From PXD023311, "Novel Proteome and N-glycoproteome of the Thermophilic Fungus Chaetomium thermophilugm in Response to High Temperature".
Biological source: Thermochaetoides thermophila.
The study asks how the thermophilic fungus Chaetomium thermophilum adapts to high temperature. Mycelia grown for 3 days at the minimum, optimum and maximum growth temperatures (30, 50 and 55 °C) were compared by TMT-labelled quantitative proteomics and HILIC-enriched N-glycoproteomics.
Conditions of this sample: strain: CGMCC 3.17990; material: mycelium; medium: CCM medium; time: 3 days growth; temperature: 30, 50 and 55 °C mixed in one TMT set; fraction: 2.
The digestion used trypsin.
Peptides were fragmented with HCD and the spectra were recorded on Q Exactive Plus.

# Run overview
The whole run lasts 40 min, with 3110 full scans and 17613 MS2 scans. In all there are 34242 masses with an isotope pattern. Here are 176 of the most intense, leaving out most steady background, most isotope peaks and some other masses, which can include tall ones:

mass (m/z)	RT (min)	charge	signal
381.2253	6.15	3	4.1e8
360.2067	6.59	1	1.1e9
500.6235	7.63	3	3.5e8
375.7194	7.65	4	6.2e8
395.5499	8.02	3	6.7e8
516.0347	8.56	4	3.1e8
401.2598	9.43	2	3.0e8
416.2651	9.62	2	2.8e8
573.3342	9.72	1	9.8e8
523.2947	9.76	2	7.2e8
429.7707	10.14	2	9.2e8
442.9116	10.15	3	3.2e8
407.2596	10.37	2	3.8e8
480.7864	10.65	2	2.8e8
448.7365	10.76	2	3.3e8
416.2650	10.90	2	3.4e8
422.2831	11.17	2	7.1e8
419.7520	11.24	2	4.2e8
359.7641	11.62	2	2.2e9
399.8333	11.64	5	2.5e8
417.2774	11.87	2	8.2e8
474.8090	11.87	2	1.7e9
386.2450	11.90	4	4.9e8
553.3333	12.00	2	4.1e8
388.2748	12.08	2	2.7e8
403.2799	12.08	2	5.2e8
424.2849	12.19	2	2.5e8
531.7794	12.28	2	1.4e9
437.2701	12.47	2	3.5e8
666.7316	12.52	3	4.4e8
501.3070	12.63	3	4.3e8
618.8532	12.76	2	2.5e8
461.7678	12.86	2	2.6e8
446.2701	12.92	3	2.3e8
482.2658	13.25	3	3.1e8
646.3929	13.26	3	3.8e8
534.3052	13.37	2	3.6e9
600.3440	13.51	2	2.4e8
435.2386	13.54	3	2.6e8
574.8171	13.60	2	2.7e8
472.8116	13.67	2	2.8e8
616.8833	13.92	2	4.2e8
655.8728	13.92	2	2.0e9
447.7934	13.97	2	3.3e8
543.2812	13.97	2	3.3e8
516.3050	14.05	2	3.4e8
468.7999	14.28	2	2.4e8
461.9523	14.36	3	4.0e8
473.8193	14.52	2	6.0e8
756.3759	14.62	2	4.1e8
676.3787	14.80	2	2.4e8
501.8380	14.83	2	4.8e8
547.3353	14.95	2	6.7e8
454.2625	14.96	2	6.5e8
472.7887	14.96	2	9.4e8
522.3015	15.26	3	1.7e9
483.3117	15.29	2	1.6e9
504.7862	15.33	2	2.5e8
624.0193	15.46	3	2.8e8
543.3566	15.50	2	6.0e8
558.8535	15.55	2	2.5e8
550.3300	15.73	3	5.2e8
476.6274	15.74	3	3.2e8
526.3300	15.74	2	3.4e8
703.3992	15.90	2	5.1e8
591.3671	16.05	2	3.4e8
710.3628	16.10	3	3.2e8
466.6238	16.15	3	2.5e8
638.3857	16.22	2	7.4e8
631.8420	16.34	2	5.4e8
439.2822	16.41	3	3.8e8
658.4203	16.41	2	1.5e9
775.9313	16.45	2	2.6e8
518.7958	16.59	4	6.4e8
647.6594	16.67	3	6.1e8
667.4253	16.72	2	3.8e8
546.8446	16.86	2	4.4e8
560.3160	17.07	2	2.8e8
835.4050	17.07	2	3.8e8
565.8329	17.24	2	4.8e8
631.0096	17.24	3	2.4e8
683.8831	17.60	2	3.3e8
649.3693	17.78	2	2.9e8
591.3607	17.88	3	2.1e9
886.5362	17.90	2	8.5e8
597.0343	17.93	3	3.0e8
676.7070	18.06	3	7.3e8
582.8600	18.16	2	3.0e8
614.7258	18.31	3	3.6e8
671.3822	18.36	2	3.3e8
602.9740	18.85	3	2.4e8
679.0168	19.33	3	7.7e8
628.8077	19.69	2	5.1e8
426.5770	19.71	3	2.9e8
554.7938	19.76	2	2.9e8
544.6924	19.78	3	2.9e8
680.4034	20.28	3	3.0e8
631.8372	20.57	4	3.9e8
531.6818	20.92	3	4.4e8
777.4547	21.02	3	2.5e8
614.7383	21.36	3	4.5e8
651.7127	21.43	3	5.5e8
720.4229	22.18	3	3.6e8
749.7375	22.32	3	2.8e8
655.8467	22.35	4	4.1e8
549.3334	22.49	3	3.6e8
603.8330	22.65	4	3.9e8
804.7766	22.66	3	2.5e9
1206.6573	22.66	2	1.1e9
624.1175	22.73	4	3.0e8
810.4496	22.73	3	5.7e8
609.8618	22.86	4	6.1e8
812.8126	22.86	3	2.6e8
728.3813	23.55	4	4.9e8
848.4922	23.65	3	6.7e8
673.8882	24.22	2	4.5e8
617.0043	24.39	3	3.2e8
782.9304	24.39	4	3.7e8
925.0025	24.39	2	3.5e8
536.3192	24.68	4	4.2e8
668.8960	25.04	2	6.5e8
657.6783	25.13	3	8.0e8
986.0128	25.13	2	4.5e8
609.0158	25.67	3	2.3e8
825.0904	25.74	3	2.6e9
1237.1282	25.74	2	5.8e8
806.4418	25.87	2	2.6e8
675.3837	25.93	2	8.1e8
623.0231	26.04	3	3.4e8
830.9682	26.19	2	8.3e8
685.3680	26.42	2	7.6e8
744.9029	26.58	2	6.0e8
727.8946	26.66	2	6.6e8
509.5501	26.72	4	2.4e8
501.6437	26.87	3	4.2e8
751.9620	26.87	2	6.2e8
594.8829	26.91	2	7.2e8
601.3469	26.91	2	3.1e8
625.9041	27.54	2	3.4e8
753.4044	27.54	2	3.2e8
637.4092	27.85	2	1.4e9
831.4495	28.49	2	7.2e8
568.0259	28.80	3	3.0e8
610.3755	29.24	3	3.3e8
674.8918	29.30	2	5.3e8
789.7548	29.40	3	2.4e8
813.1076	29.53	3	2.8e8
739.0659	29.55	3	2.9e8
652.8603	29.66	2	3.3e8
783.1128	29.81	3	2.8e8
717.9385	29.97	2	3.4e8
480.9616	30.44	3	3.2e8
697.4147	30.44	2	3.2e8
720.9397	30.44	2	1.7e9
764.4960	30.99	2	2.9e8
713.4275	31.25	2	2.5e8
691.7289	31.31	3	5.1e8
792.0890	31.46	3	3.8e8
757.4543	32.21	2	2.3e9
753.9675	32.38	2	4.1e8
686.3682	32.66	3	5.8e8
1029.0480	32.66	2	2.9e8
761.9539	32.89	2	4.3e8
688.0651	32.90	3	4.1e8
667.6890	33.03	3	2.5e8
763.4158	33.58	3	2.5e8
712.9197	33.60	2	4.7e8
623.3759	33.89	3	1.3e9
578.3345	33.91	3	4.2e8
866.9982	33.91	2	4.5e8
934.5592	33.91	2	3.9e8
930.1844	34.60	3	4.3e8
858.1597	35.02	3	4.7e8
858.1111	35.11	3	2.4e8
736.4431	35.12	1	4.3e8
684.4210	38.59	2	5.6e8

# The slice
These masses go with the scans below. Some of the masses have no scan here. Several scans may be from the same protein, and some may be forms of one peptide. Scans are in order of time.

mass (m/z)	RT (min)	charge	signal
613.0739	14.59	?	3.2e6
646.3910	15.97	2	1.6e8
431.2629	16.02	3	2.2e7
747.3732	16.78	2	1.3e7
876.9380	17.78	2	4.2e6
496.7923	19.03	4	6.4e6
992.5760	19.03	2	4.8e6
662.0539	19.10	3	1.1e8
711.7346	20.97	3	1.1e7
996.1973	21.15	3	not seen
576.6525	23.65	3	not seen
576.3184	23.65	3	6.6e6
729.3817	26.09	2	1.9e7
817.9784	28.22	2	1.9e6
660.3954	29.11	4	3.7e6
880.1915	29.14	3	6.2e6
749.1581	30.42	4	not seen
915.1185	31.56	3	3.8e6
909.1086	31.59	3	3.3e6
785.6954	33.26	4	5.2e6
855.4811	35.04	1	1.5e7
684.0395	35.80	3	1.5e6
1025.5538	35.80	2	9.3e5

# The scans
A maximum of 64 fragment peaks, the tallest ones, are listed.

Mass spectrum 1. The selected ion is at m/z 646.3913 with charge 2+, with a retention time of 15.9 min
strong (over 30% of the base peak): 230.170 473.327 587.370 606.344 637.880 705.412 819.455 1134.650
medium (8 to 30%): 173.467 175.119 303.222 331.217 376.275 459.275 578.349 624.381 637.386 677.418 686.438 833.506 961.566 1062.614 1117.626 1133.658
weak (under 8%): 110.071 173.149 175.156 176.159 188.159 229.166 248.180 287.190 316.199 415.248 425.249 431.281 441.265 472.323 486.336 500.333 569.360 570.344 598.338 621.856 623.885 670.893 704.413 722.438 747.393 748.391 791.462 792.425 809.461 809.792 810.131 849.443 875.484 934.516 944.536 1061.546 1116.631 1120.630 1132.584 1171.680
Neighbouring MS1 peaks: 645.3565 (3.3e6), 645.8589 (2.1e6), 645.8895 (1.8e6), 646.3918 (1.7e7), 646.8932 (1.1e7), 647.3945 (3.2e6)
Annotated peaks:
230.170: cleaved tag
303.222: a1
331.217: b1
376.275: y1
431.281: a2
441.265: b2-H2O
459.275: b2
473.327: y2
569.360: y3-H2O
570.344: y3-NH3
578.349: a3
587.370: y3
606.344: b3
637.386: prec-H2O++
637.880: prec-NH3++
677.418: a4
686.438: y4
705.412: b4
791.462: a5
819.455: b5
833.506: y5
944.536: y6-NH3
961.566: y6
Peptide: [TMT6plex]-TQFVNPK[TMT6plex] [0.99]
Protein: Glucanase (CTHT_0042000, G0SAE6, Chaetomium thermophilum)

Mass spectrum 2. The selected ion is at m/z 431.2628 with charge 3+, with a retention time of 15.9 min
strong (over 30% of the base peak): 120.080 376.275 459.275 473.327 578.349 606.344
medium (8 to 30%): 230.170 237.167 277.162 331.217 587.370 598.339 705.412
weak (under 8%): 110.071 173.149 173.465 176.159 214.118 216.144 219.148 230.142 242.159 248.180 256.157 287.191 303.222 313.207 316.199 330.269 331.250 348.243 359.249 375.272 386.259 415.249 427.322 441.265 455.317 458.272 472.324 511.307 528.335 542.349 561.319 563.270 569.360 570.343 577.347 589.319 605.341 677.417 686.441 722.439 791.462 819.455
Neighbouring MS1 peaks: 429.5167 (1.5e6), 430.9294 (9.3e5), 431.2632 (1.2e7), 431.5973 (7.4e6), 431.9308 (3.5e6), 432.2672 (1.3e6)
Same neutral mass as scan 1, at another charge and at about the same time. Recurring here: that scan's b2, b3, b4, b5, y1, y2, y3 and y4.
Annotated peaks:
120.080: immonium F
214.118: int VN
230.170: cleaved tag
237.167: y2++
303.222: a1
331.217: b1
359.249: y1-NH3
376.275: y1
441.265: b2-H2O
455.317: y2-H2O
459.275: b2
473.327: y2
569.360: y3-H2O
570.343: y3-NH3
578.349: a3
587.370: y3
589.319: b3-NH3
606.344: b3
677.417: a4
686.441: y4
705.412: b4
791.462: a5
819.455: b5
Peptide: [TMT6plex]-TQFVNPK[TMT6plex] [0.99]
Protein: Glucanase (CTHT_0042000, G0SAE6, Chaetomium thermophilum)

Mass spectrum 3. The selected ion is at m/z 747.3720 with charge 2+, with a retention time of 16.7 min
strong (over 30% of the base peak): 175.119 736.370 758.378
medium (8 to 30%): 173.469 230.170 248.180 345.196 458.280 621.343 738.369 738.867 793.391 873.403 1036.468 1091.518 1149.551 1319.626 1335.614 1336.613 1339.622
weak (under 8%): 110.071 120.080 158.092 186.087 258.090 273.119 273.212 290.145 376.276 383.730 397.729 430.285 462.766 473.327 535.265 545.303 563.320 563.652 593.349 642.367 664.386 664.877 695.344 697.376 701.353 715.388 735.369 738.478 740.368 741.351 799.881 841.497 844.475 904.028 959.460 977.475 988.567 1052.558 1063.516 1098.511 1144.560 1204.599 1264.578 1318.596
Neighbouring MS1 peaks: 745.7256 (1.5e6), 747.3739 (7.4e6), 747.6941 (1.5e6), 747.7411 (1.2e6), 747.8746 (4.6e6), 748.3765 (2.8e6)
Annotated peaks:
158.092: y1-NH3
175.119: y1
230.170: cleaved tag
273.119: y2-NH3
290.145: y2
345.196: b1
430.285: a2
458.280: b2
593.349: a3
621.343: b3
701.353: y6
736.370: b4
738.369: prec-H2O++
738.867: prec-NH3++
740.368: y7-H2O
741.351: y7-NH3
758.378: y7
793.391: b5
873.403: y8
959.460: b7-H2O
977.475: b7
1036.468: y9
1063.516: a8
1091.518: b8
1149.551: y10
1204.599: b9
1319.626: b10
Peptide: [TMT6plex]-DIYDGPSNIDR [0.99]
Protein: L-lactate dehydrogenase (cytochrome) (CTHT_0003700, G0RZP5, Chaetomium thermophilum)

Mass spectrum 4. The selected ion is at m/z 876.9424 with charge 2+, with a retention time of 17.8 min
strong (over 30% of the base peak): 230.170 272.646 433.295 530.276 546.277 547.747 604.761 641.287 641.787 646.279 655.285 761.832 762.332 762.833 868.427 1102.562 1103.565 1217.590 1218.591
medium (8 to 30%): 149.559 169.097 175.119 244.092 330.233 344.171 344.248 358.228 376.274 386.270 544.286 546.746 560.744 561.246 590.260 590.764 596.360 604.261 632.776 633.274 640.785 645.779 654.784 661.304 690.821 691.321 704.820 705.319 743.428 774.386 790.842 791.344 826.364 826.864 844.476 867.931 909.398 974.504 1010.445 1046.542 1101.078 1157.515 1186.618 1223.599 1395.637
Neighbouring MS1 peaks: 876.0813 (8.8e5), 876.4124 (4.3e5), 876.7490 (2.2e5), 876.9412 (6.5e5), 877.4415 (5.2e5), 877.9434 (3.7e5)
Annotated peaks: none
Peptide: unknown

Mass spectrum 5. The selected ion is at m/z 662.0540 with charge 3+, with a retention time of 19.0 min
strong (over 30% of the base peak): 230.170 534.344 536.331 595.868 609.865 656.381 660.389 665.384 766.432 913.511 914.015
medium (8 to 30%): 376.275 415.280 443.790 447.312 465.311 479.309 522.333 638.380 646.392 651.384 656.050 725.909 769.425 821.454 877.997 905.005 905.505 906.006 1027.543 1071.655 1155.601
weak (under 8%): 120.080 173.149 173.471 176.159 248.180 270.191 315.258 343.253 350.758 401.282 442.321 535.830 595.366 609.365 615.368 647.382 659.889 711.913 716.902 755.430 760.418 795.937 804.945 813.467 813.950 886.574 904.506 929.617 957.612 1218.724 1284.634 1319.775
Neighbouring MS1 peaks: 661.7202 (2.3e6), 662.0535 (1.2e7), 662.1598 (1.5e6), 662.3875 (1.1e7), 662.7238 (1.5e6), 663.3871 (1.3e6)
Annotated peaks:
120.080: immonium F
230.170: cleaved tag
315.258: a1
343.253: b1
350.758: b2++
376.275: y1
415.280: b3++
443.790: b4++
447.312: y2
479.309: b5++
534.344: y3
536.331: b6++
609.865: b7++
615.368: int K[TMT6plex]EGA
651.384: b8-H2O++
656.050: prec-H2O+++
656.381: prec-NH3+++
660.389: b8++
665.384: y4
716.902: b9-H2O++
725.909: b9++
760.418: b10-H2O++
766.432: y5
769.425: b10++
795.937: b11-H2O++
804.945: b11++
821.454: y11++
886.574: b4
929.617: a5
957.612: b5
1027.543: y7
1071.655: b6
1155.601: y9
1218.724: b7
1284.634: y10
1319.775: b8
Peptide: [TMT6plex]-IK[TMT6plex]EGANFTMSAK[TMT6plex] [0.99]
Protein: Rho GDP-dissociation inhibitor-like protein (CTHT_0036910, G0S7N0, Chaetomium thermophilum)

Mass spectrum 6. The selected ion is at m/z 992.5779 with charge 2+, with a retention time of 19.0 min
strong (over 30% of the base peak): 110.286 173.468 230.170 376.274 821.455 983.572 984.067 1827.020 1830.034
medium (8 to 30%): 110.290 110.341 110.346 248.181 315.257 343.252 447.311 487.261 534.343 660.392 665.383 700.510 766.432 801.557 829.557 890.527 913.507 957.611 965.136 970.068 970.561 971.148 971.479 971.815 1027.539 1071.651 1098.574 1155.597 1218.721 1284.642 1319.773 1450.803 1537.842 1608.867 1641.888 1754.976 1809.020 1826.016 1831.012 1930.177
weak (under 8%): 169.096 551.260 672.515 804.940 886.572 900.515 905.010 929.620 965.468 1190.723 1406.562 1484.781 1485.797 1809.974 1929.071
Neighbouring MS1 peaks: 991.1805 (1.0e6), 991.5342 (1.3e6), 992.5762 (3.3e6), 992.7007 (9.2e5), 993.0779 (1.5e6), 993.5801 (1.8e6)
Same neutral mass as scan 5, at another charge and at about the same time. Shared peaks include that scan's y2, y3, y4, y5, y7, y9, y10 and y11++.
Annotated peaks:
230.170: cleaved tag
315.257: a1
343.252: b1
376.274: y1
447.311: y2
534.343: y3
660.392: b8++
665.383: y4
672.515: a2
700.510: b2
766.432: y5
801.557: a3
804.940: b11++
821.455: y11++
829.557: b3
886.572: b4
913.507: y6
929.620: a5
957.611: b5
983.572: prec-H2O++
984.067: prec-NH3++
1027.539: y7
1071.651: b6
1098.574: y8
1155.597: y9
1190.723: a7
1218.721: b7
1284.642: y10
1319.773: b8
1450.803: b9
1537.842: b10
1608.867: b11
1641.888: y11
Peptide: [TMT6plex]-IK[TMT6plex]EGANFTMSAK[TMT6plex] [0.99]
Protein: Rho GDP-dissociation inhibitor-like protein (CTHT_0036910, G0S7N0, Chaetomium thermophilum)

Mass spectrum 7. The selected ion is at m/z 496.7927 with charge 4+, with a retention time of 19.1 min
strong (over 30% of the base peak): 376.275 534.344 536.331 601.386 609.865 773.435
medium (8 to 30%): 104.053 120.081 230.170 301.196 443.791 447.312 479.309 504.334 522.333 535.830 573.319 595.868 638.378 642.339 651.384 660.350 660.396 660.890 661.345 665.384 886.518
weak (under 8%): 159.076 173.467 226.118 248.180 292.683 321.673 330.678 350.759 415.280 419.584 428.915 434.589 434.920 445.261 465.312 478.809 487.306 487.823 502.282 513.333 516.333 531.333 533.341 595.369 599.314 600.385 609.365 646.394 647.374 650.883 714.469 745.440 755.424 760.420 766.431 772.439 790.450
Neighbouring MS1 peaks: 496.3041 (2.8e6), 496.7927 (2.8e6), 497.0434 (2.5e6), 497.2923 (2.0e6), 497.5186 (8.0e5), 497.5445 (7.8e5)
The same neutral mass as scan 6, in a different charge state and at about the same time. Shared peaks include that scan's y1, y2, y3, y4 and y5.
Annotated peaks:
104.053: immonium M
120.081: immonium F
159.076: int SA
230.170: cleaved tag
350.759: b2++
376.275: y1
415.280: b3++
443.791: b4++
447.312: y2
479.309: b5++
487.306: int K[TMT6plex]E
516.333: y3-H2O
534.344: y3
536.331: b6++
609.865: b7++
647.374: y4-H2O
651.384: b8-H2O++
665.384: y4
760.420: b10-H2O++
766.431: y5
Peptide: [TMT6plex]-IK[TMT6plex]EGANFTMSAK[TMT6plex] [0.99]
Protein: Rho GDP-dissociation inhibitor-like protein (CTHT_0036910, G0S7N0, Chaetomium thermophilum)
Likely interfering peptide: [TMT6plex]-NTGASLLPQK[TMT6plex] [z=3] - b2 445.261, b3 502.282, y2 504.334, b4 573.319, y3 601.386, b5 660.350, y4 714.469, b6 773.435, b7 886.518

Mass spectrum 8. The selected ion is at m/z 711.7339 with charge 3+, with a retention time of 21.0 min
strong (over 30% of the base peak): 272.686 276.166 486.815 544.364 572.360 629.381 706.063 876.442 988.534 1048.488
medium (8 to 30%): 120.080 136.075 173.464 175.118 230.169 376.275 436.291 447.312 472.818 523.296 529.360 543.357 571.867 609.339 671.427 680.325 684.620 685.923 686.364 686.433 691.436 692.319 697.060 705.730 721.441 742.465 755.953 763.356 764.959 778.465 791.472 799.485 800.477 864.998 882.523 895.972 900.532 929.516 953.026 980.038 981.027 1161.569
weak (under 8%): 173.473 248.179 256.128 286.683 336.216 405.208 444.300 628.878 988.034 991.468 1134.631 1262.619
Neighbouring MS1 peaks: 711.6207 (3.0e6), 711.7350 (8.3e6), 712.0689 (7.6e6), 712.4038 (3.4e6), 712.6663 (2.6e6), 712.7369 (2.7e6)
Annotated peaks:
175.118: y1
230.169: cleaved tag
276.166: y2
405.208: y3
436.291: b4++
486.815: b5++
543.357: b6++
571.867: b7++
629.381: b8++
680.325: y13-NH3++
685.923: b9++
692.319: y6
705.730: prec-H2O+++
706.063: prec-NH3+++
721.441: b10++
755.953: b11-H2O++
763.356: y7
764.959: b11++
791.472: b12-H2O++
800.477: b12++
864.998: b13++
876.442: y8
895.972: y15++
929.516: b14++
980.038: b15++
991.468: y9
1048.488: y10
1161.569: y11
1262.619: y12
Peptide: [TMT6plex]-LK[TMT6plex]GNTLGDLASAEETR [0.99]
Protein: Uncharacterized protein (CTHT_0034280, G0S659, Chaetomium thermophilum)

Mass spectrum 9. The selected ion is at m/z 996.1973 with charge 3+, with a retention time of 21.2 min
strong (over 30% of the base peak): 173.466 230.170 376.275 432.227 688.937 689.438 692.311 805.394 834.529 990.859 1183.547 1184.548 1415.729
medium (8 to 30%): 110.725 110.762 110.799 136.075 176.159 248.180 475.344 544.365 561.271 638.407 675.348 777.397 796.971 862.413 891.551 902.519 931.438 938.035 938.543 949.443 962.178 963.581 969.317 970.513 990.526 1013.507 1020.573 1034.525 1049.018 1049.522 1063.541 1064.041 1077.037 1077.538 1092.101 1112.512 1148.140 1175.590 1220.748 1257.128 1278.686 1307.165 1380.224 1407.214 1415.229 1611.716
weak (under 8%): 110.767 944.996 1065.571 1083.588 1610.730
Annotated peaks: none
Peptide: no peptide assigned

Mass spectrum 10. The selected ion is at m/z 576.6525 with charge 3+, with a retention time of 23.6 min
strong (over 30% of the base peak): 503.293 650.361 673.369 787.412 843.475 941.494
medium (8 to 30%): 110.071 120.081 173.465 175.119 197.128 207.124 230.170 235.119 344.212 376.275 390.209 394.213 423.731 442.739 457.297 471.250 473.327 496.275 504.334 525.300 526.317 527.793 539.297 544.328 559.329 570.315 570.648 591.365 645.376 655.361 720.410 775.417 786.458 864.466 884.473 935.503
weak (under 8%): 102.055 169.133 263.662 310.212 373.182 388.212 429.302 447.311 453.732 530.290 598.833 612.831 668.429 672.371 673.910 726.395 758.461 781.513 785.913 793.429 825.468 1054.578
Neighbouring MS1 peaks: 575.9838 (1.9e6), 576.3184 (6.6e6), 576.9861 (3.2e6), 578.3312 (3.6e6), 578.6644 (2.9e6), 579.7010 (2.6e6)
Annotated peaks:
102.055: immonium E
110.071: immonium H
120.081: immonium F
175.119: y1
207.124: int PH-CO
230.170: cleaved tag
235.119: int PH
344.212: b1
373.182: y3-NH3
390.209: y3
394.213: y6++
429.302: a2
442.739: y7++
457.297: b2
471.250: y8++
503.293: y4
526.317: b3-H2O
527.793: y9++
530.290: b8-H2O++
539.297: b8++
544.328: b3
570.315: prec-H2O+++
570.648: prec-NH3+++
612.831: b9++
645.376: a4
650.361: y5
655.361: b4-H2O
673.369: b4
726.395: b11++
758.461: a5
786.458: b5
787.412: y6
825.468: b6-H2O
843.475: b6
884.473: y7
941.494: y8
1054.578: y9
Peptide: [TMT6plex]-NLSELGPHFLNTR selected as M+1 [0.99]
Protein: L-lactate dehydrogenase (cytochrome) (CTHT_0003700, G0RZP5, Chaetomium thermophilum)

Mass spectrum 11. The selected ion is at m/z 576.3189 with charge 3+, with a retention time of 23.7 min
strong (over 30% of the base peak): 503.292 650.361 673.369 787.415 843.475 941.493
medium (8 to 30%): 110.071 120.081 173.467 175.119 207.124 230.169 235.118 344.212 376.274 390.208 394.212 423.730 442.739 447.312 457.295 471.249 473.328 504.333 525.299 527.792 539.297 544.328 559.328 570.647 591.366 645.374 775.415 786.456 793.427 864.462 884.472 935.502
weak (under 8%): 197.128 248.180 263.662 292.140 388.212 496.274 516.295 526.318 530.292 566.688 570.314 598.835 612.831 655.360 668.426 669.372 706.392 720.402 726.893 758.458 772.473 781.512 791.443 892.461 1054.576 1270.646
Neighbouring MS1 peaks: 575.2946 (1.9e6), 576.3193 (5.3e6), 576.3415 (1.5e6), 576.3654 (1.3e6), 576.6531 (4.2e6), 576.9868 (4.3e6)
Annotated peaks:
110.071: immonium H
120.081: immonium F
175.119: y1
207.124: int PH-CO
230.169: cleaved tag
235.118: int PH
292.140: int GPH
344.212: b1
390.208: y3
394.212: y6++
442.739: y7++
457.295: b2
471.249: y8++
503.292: y4
526.318: b3-H2O
527.792: y9++
530.292: b8-H2O++
539.297: b8++
544.328: b3
570.314: prec-H2O+++
570.647: prec-NH3+++
612.831: b9++
645.374: a4
650.361: y5
655.360: b4-H2O
669.372: b10++
673.369: b4
758.458: a5
786.456: b5
787.415: y6
843.475: b6
884.472: y7
941.493: y8
1054.576: y9
1270.646: y11
Peptide: [TMT6plex]-NLSELGPHFLNTR [0.99]
Protein: L-lactate dehydrogenase (cytochrome) (CTHT_0003700, G0RZP5, Chaetomium thermophilum)

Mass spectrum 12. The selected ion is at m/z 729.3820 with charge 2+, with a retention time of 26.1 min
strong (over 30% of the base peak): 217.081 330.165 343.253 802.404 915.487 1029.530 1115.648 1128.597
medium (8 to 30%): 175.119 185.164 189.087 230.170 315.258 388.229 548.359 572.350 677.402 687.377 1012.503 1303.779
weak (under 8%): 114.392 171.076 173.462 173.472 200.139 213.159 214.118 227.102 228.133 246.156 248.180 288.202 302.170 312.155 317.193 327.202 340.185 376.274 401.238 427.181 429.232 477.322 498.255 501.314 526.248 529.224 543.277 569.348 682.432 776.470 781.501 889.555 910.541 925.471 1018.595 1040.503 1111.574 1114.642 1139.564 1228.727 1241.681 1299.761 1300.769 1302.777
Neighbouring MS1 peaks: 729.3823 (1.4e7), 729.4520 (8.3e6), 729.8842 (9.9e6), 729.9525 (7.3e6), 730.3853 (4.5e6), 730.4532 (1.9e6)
Annotated peaks:
175.119: y1
185.164: int LV-CO
189.087: a2
200.139: int NI-CO
213.159: int LV
214.118: int VN
217.081: b2
228.133: int NI
246.156: y2
302.170: a3
312.155: b3-H2O
317.193: y3
327.202: int LVN
330.165: b3
388.229: y4
401.238: a4
429.232: b4
501.314: y5
526.248: b5-NH3
543.277: b5
572.350: y6
687.377: y7
802.404: y8
915.487: y9
1012.503: y10-NH3
1029.530: y10
1111.574: y11-NH3
1128.597: y11
1241.681: y12
Peptide: SELVNIDDAIAAAR [0.99]
Protein: Glucanase (CTHT_0042000, G0SAE6, Chaetomium thermophilum)

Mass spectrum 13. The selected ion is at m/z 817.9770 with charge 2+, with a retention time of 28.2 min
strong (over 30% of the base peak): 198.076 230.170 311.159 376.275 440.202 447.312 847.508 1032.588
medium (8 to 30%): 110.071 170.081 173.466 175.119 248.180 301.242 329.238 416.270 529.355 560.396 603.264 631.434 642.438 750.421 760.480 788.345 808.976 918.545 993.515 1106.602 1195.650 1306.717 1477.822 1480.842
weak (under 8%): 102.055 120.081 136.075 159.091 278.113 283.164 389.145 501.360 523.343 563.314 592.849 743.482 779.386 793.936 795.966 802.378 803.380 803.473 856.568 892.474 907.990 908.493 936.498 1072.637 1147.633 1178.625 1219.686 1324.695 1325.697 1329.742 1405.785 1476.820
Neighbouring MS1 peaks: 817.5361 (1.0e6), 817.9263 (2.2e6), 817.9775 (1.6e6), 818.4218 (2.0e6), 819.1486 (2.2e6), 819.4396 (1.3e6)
Annotated peaks:
102.055: immonium E
175.119: y1
230.170: cleaved tag
301.242: a1
329.238: b1
416.270: b2
501.360: a3
529.355: b3
563.314: y5
642.438: b4
743.482: b5
779.386: y7
808.976: prec-H2O++
856.568: b6
892.474: y8
993.515: y9
1072.637: b8
1106.602: y10
1219.686: y11
1306.717: y12
1329.742: b11-H2O
Peptide: [TMT6plex]-VSILTLSESSTIR [0.99]
Protein: Nudix hydrolase domain-containing protein (CTHT_0040150, G0S8S3, Chaetomium thermophilum)

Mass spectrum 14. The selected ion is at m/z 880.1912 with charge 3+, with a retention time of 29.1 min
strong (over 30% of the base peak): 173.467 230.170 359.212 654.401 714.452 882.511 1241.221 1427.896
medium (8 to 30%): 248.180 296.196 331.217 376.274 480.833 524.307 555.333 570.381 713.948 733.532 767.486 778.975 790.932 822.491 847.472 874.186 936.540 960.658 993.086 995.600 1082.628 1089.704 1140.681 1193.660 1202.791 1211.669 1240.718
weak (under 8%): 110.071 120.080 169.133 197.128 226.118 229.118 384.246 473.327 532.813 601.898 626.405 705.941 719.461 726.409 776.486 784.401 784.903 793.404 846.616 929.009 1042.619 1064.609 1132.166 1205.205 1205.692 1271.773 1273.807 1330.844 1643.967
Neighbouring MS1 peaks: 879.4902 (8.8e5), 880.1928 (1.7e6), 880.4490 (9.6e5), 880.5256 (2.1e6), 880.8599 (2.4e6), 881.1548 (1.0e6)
Annotated peaks:
169.133: int PV-CO
197.128: int PV
226.118: int PGA
229.118: int ID
230.170: cleaved tag
296.196: int PVV
331.217: a1
359.212: b1
376.274: y1
480.833: y4++
524.307: int PVVID
555.333: b3
601.898: y6++
626.405: a4
654.401: b4
705.941: y9-NH3++
714.452: y9++
733.532: y2
767.486: b5
778.975: y10++
822.491: y11++
846.616: y3
874.186: prec-H2O+++
882.511: b6
936.540: y13++
960.658: y4
993.086: y14++
995.600: b7
1042.619: y15++
1064.609: b8-H2O
1082.628: b8
1089.704: y5
1140.681: y17++
1193.660: b9-H2O
1202.791: y6
1211.669: b9
1330.844: y8
1427.896: y9
1643.967: y11
Peptide: [TMT6plex]-EPVVIDLSEPGALENLK[TMT6plex]K[TMT6plex] [0.99]
Protein: Rho GDP-dissociation inhibitor-like protein (CTHT_0036910, G0S7N0, Chaetomium thermophilum)

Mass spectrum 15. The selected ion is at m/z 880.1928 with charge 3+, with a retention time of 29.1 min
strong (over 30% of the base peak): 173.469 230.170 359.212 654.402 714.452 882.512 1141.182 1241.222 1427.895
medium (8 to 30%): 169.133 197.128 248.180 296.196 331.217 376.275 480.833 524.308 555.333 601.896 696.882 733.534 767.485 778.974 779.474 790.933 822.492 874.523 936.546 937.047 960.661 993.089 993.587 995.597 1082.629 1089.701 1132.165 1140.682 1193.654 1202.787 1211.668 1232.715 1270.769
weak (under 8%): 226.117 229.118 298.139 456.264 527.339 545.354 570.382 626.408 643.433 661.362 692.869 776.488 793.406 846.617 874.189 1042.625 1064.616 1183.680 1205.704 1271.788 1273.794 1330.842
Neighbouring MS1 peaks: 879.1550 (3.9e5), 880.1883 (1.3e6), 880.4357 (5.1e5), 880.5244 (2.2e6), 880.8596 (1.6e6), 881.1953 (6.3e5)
The same precursor as scan 14 and at about the same time. The peaks in common include scan 14's y9, y9++, y10++, y11++, y13++, y14++, y15++ and y17++.
Annotated peaks:
169.133: int PV-CO
197.128: int PV
226.117: int PGA
229.118: int ID
230.170: cleaved tag
296.196: int PVV
331.217: a1
359.212: b1
376.275: y1
456.264: b2
480.833: y4++
524.308: int PVVID
527.339: a3
545.354: y5++
555.333: b3
601.896: y6++
626.408: a4
654.402: b4
714.452: y9++
733.534: y2
767.485: b5
778.974: y10++
779.474: y10++ M+1
822.492: y11++
846.617: y3
874.189: prec-H2O+++
874.523: prec-NH3+++
882.512: b6
936.546: y13++
937.047: y13++ M+1
960.661: y4
993.089: y14++
993.587: y14++ M+1
995.597: b7
1042.625: y15++
1064.616: b8-H2O
1082.629: b8
1089.701: y5
1140.682: y17++
1141.182: y17++ M+1
1183.680: a9
1193.654: b9-H2O
1202.787: y6
1211.668: b9
1330.842: y8
1427.895: y9
Peptide: [TMT6plex]-EPVVIDLSEPGALENLK[TMT6plex]K[TMT6plex] [0.99]
Protein: Rho GDP-dissociation inhibitor-like protein (CTHT_0036910, G0S7N0, Chaetomium thermophilum)

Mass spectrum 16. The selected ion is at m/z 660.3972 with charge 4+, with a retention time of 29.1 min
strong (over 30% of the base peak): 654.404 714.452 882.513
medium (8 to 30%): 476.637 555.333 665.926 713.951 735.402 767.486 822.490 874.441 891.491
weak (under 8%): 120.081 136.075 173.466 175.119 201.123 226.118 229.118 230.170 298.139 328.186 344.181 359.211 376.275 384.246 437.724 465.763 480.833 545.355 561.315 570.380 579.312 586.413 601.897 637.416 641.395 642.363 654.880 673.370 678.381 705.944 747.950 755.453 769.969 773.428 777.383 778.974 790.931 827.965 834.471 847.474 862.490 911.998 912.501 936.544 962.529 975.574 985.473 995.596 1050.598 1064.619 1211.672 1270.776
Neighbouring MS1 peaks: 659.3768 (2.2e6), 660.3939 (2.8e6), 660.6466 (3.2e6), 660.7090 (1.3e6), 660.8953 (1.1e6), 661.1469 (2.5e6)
The same neutral mass as scan 15, in a different charge state and at about the same time. Recurring here: scan 15's y1, y4++, y5++, y6++, y9++, y10++, y11++ and y13++.
Annotated peaks:
201.123: int LS
226.118: int PGA
229.118: int ID
230.170: cleaved tag
328.186: int VID
359.211: b1
376.275: y1
476.637: y9+++
480.833: y4++
545.355: y5++
555.333: b3
601.897: y6++
637.416: y7++
654.404: b4
665.926: y8++
705.944: y9-NH3++
714.452: y9++
767.486: b5
769.969: y10-H2O++
778.974: y10++
822.490: y11++
882.513: b6
936.544: y13++
995.596: b7
1064.619: b8-H2O
1211.672: b9
Peptide: [TMT6plex]-EPVVIDLSEPGALENLK[TMT6plex]K[TMT6plex] [0.99]
Protein: Rho GDP-dissociation inhibitor-like protein (CTHT_0036910, G0S7N0, Chaetomium thermophilum)

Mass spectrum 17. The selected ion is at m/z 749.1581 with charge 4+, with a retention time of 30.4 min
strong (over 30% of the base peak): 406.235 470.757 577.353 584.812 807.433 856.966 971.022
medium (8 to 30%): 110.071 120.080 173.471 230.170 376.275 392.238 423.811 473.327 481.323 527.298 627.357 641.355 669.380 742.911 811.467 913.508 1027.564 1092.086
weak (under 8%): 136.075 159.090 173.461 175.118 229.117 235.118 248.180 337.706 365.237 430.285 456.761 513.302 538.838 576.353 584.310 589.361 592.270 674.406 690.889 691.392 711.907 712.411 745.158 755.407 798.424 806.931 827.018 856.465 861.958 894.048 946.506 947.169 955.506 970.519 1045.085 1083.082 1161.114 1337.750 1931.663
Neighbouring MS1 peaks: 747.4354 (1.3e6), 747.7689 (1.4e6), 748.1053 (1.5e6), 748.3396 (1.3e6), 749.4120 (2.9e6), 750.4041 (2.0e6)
Annotated peaks:
110.071: immonium H
120.080: immonium F
229.117: int LD
230.170: cleaved tag
235.118: int PH
376.275: y1
406.235: b5++
423.811: y3++
430.285: b2
470.757: b6++
481.323: y4++
527.298: b7++
538.838: y5++
577.353: b3
584.812: b8++
589.361: y6++
592.270: int PHELD
641.355: b9++
669.380: y7++
674.406: b4
690.889: b10++
691.392: b10++ M+1
742.911: y8++
755.407: b11++
798.424: y9-H2O++
807.433: y9++
811.467: b5
856.966: y10++
913.508: y11++
971.022: y12++
1027.564: y13++
1083.082: y14-H2O++
1092.086: y14++
1337.750: y7
Peptide: [TMT6plex]-VTFPHELDIVEFC[Carbamidomethyl]TDDLK[TMT6plex]K[TMT6plex] [0.99]
Protein: Ubiquitin carboxyl-terminal hydrolase (CTHT_0011600, G0S0X7, Chaetomium thermophilum)

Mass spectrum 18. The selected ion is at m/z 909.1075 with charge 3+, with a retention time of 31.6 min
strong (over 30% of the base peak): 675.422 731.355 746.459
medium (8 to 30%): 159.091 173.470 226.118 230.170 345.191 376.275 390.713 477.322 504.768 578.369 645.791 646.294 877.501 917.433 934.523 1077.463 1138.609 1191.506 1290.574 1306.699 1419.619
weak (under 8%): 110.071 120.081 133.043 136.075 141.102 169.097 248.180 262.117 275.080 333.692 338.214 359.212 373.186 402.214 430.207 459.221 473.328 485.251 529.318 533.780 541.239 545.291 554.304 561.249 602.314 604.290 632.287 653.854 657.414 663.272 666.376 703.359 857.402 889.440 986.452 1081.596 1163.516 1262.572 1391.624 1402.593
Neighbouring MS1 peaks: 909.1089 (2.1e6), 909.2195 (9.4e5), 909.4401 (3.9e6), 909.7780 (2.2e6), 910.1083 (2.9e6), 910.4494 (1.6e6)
Annotated peaks:
120.081: immonium F
133.043: immonium C(cam)
141.102: int PA-CO
159.091: immonium W
169.097: int PA
226.118: int PAG
230.170: cleaved tag
262.117: int GFG
275.080: int C[Carbamidomethyl]N
338.214: y4++
359.212: b1
373.186: int PAGF
376.275: y1
430.207: int PAGFG
477.322: y2
545.291: b2
561.249: int PAGFGM
578.369: y3
602.314: b3
653.854: y11++
657.414: y4-H2O
675.422: y4
703.359: a4
731.355: b4
746.459: y5
877.501: y6
889.440: a5
917.433: b5
934.523: y7
1077.463: b6
1081.596: y8
1138.609: y9
1163.516: a7
1191.506: b7
1262.572: a8
1290.574: b8
1306.699: y11
1391.624: a9
1402.593: b9-NH3
1419.619: b9
Peptide: [TMT6plex]-EWGEWC[Carbamidomethyl]NVEPAGFGMAPTTK[TMT6plex] [0.99]
Protein: Glucanase (CTHT_0042000, G0SAE6, Chaetomium thermophilum)

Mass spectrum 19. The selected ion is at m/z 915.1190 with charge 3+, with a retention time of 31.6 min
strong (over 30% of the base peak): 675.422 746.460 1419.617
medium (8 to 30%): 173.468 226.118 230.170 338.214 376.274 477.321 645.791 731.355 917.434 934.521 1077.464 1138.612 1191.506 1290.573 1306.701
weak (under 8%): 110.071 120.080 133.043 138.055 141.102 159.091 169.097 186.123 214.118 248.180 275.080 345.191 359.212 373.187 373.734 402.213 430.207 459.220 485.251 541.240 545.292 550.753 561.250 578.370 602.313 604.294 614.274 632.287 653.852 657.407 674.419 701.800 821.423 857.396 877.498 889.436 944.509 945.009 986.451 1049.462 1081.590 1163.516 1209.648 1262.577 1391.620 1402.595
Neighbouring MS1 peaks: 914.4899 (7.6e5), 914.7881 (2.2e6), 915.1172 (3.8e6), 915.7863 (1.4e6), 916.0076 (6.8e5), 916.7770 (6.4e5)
Annotated peaks:
120.080: immonium F
133.043: immonium C(cam)
141.102: int AP-CO
159.091: immonium W
169.097: int AP
186.123: int NV-CO
214.118: int NV
230.170: cleaved tag
275.080: int C[Carbamidomethyl]N
338.214: y4++
359.212: b1
373.734: y5++
376.274: y1
477.321: y2
545.292: b2
578.370: y3
602.313: b3
657.407: y4-H2O
675.422: y4
731.355: b4
746.460: y5
877.498: y6
889.436: a5
917.434: b5
934.521: y7
1049.462: a6
1077.464: b6
1081.590: y8
1138.612: y9
1163.516: a7
1191.506: b7
1209.648: y10
1262.577: a8
1290.573: b8
1391.620: a9
1402.595: b9-NH3
1419.617: b9
Peptide: [TMT6plex]-EWGEWC[Carbamidomethyl]NVEP[Oxidation]AGFGMAPTTK[TMT6plex] selected as M+2 [0.90]
Protein: Glucanase (CTHT_0042000, G0SAE6, Chaetomium thermophilum)

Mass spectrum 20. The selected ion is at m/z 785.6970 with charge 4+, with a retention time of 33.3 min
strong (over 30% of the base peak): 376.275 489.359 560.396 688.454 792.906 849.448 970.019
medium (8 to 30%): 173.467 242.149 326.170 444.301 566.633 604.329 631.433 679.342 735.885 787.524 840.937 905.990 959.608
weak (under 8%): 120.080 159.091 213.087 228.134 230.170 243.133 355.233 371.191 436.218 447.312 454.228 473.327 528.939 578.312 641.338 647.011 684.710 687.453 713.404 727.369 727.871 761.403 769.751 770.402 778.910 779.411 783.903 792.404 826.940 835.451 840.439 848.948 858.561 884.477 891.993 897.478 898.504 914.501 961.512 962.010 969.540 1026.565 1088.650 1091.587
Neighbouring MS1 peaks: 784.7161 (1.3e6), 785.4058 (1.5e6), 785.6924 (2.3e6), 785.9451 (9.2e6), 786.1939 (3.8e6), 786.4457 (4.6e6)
Annotated peaks: none
Peptide: no confident match

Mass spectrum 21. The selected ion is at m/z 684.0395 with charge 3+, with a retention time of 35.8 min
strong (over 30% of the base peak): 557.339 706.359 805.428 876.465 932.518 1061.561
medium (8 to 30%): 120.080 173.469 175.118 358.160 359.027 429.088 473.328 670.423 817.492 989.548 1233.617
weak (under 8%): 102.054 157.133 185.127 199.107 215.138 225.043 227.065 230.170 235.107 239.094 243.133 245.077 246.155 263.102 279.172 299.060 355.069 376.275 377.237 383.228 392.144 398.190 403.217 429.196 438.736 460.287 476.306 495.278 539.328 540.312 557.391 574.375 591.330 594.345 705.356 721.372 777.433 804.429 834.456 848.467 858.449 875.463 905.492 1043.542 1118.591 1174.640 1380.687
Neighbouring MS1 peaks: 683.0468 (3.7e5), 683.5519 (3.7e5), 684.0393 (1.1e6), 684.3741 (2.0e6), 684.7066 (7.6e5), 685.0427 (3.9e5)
Annotated peaks:
102.054: immonium E
120.080: immonium F
157.133: int AL-CO
175.118: y1
185.127: int AL
199.107: int PT
215.138: int TL
227.065: int ED-H2O
230.170: cleaved tag
235.107: int DF-CO
243.133: int LE
245.077: int ED
246.155: y2
263.102: int DF
279.172: y5++
358.160: int LED
377.237: b1
383.228: int PTLA
392.144: int EDF
429.196: int VDDV
460.287: y4
476.306: b2
539.328: y5-H2O
540.312: y5-NH3
557.339: y5
591.330: b3
670.423: y6
706.359: b4
777.433: a5
805.428: b5
817.492: y7
848.467: a6
858.449: b6-H2O
876.465: b6
932.518: y8
989.548: b7
1043.542: y9-H2O
1061.561: y9
1118.591: b8
1174.640: y10
1233.617: b9
1380.687: b10
Peptide: [TMT6plex]-FVDDVALEDFLPTLAR [0.99]
Protein: Putative rho guanyl-nucleotide exchange factor (CTHT_0036870, G0S7M6, Chaetomium thermophilum)

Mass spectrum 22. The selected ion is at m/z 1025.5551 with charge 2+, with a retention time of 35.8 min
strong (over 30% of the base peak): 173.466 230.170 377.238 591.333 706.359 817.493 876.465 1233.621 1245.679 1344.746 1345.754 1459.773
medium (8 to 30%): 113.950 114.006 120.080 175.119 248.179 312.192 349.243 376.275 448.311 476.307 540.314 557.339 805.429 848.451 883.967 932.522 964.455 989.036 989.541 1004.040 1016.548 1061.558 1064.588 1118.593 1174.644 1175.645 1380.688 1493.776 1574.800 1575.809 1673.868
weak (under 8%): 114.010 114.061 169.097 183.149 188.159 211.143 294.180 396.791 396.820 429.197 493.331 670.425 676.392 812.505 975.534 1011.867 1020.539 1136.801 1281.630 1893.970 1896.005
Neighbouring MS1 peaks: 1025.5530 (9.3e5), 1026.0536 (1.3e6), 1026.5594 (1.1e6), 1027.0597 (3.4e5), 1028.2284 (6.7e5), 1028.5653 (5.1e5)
Same neutral mass as scan 21, in a different charge state and at about the same time. Recurring here: scan 21's b10, y1, y5, y6, y7, y8, y9 and y10.
Annotated peaks:
120.080: immonium F
175.119: y1
183.149: int LP-CO
211.143: int LP
230.170: cleaved tag
294.180: int LPT-H2O
312.192: int LPT
349.243: a1
377.238: b1
429.197: int VDDV
448.311: a2
476.307: b2
540.314: y5-NH3
557.339: y5
591.333: b3
670.425: y6
706.359: b4
805.429: b5
817.493: y7
876.465: b6
932.522: y8
989.541: b7
1016.548: prec-H2O++
1061.558: y9
1118.593: b8
1174.644: y10
1175.645: y10 M+1
1233.621: b9
1245.679: y11
1344.746: y12
1345.754: y12 M+1
1380.688: b10
1459.773: y13
1493.776: b11
1574.800: y14
1575.809: y14 M+1
1673.868: y15
Peptide: [TMT6plex]-FVDDVALEDFLPTLAR [0.99]
Protein: Putative rho guanyl-nucleotide exchange factor (CTHT_0036870, G0S7M6, Chaetomium thermophilum)

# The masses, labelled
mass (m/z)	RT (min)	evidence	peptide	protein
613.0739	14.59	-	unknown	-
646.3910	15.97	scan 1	[TMT6plex]-TQFVNPK[TMT6plex]	Glucanase (G0SAE6)
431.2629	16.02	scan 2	[TMT6plex]-TQFVNPK[TMT6plex]	Glucanase (G0SAE6)
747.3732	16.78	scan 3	[TMT6plex]-DIYDGPSNIDR	L-lactate dehydrogenase (cytochrome) (G0RZP5)
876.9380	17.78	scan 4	unknown	-
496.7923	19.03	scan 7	[TMT6plex]-IK[TMT6plex]EGANFTMSAK[TMT6plex]	Rho GDP-dissociation inhibitor-like protein (G0S7N0)
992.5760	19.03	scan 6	[TMT6plex]-IK[TMT6plex]EGANFTMSAK[TMT6plex]	Rho GDP-dissociation inhibitor-like protein (G0S7N0)
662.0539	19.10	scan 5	[TMT6plex]-IK[TMT6plex]EGANFTMSAK[TMT6plex]	Rho GDP-dissociation inhibitor-like protein (G0S7N0)
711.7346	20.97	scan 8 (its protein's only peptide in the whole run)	[TMT6plex]-LK[TMT6plex]GNTLGDLASAEETR	Uncharacterized protein (G0S659) (rests on one peptide)
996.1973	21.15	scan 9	unknown	-
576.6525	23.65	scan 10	[TMT6plex]-NLSELGPHFLNTR selected as M+1	L-lactate dehydrogenase (cytochrome) (G0RZP5)
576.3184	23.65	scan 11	[TMT6plex]-NLSELGPHFLNTR	L-lactate dehydrogenase (cytochrome) (G0RZP5)
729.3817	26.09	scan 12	SELVNIDDAIAAAR	Glucanase (G0SAE6)
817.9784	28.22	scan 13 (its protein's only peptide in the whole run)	[TMT6plex]-VSILTLSESSTIR	Nudix hydrolase domain-containing protein (G0S8S3) (rests on one peptide)
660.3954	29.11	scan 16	[TMT6plex]-EPVVIDLSEPGALENLK[TMT6plex]K[TMT6plex]	Rho GDP-dissociation inhibitor-like protein (G0S7N0)
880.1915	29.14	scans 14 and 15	[TMT6plex]-EPVVIDLSEPGALENLK[TMT6plex]K[TMT6plex]	Rho GDP-dissociation inhibitor-like protein (G0S7N0)
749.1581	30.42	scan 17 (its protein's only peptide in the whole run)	[TMT6plex]-VTFPHELDIVEFC[Carbamidomethyl]TDDLK[TMT6plex]K[TMT6plex]	Ubiquitin carboxyl-terminal hydrolase (G0S0X7) (rests on one peptide)
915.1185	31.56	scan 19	[TMT6plex]-EWGEWC[Carbamidomethyl]NVEP[Oxidation]AGFGMAPTTK[TMT6plex] selected as M+2	Glucanase (G0SAE6)
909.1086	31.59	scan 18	[TMT6plex]-EWGEWC[Carbamidomethyl]NVEPAGFGMAPTTK[TMT6plex]	Glucanase (G0SAE6)
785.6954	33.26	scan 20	unknown	-
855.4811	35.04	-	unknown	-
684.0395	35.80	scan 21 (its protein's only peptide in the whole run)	[TMT6plex]-FVDDVALEDFLPTLAR	Putative rho guanyl-nucleotide exchange factor (G0S7M6) (rests on one peptide)
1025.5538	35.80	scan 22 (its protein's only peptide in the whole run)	[TMT6plex]-FVDDVALEDFLPTLAR	Putative rho guanyl-nucleotide exchange factor (G0S7M6) (rests on one peptide)

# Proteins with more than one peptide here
- Scans 1, 2, 12, 18 and 19: 3 peptides of Glucanase (CTHT_0042000, G0SAE6, Chaetomium thermophilum). These scans cover residues 40-46, 87-100 and 312-331 of its 384 residues.
- Scans 3, 10 and 11: 2 peptides of L-lactate dehydrogenase (cytochrome) (CTHT_0003700, G0RZP5, Chaetomium thermophilum). These scans cover residues 503-515 and 520-530 of its 544 residues.
- Scans 5, 6, 7, 14, 15 and 16: 2 peptides of Rho GDP-dissociation inhibitor-like protein (CTHT_0036910, G0S7N0, Chaetomium thermophilum). These scans cover residues 100-117 and 122-133 of its 225 residues.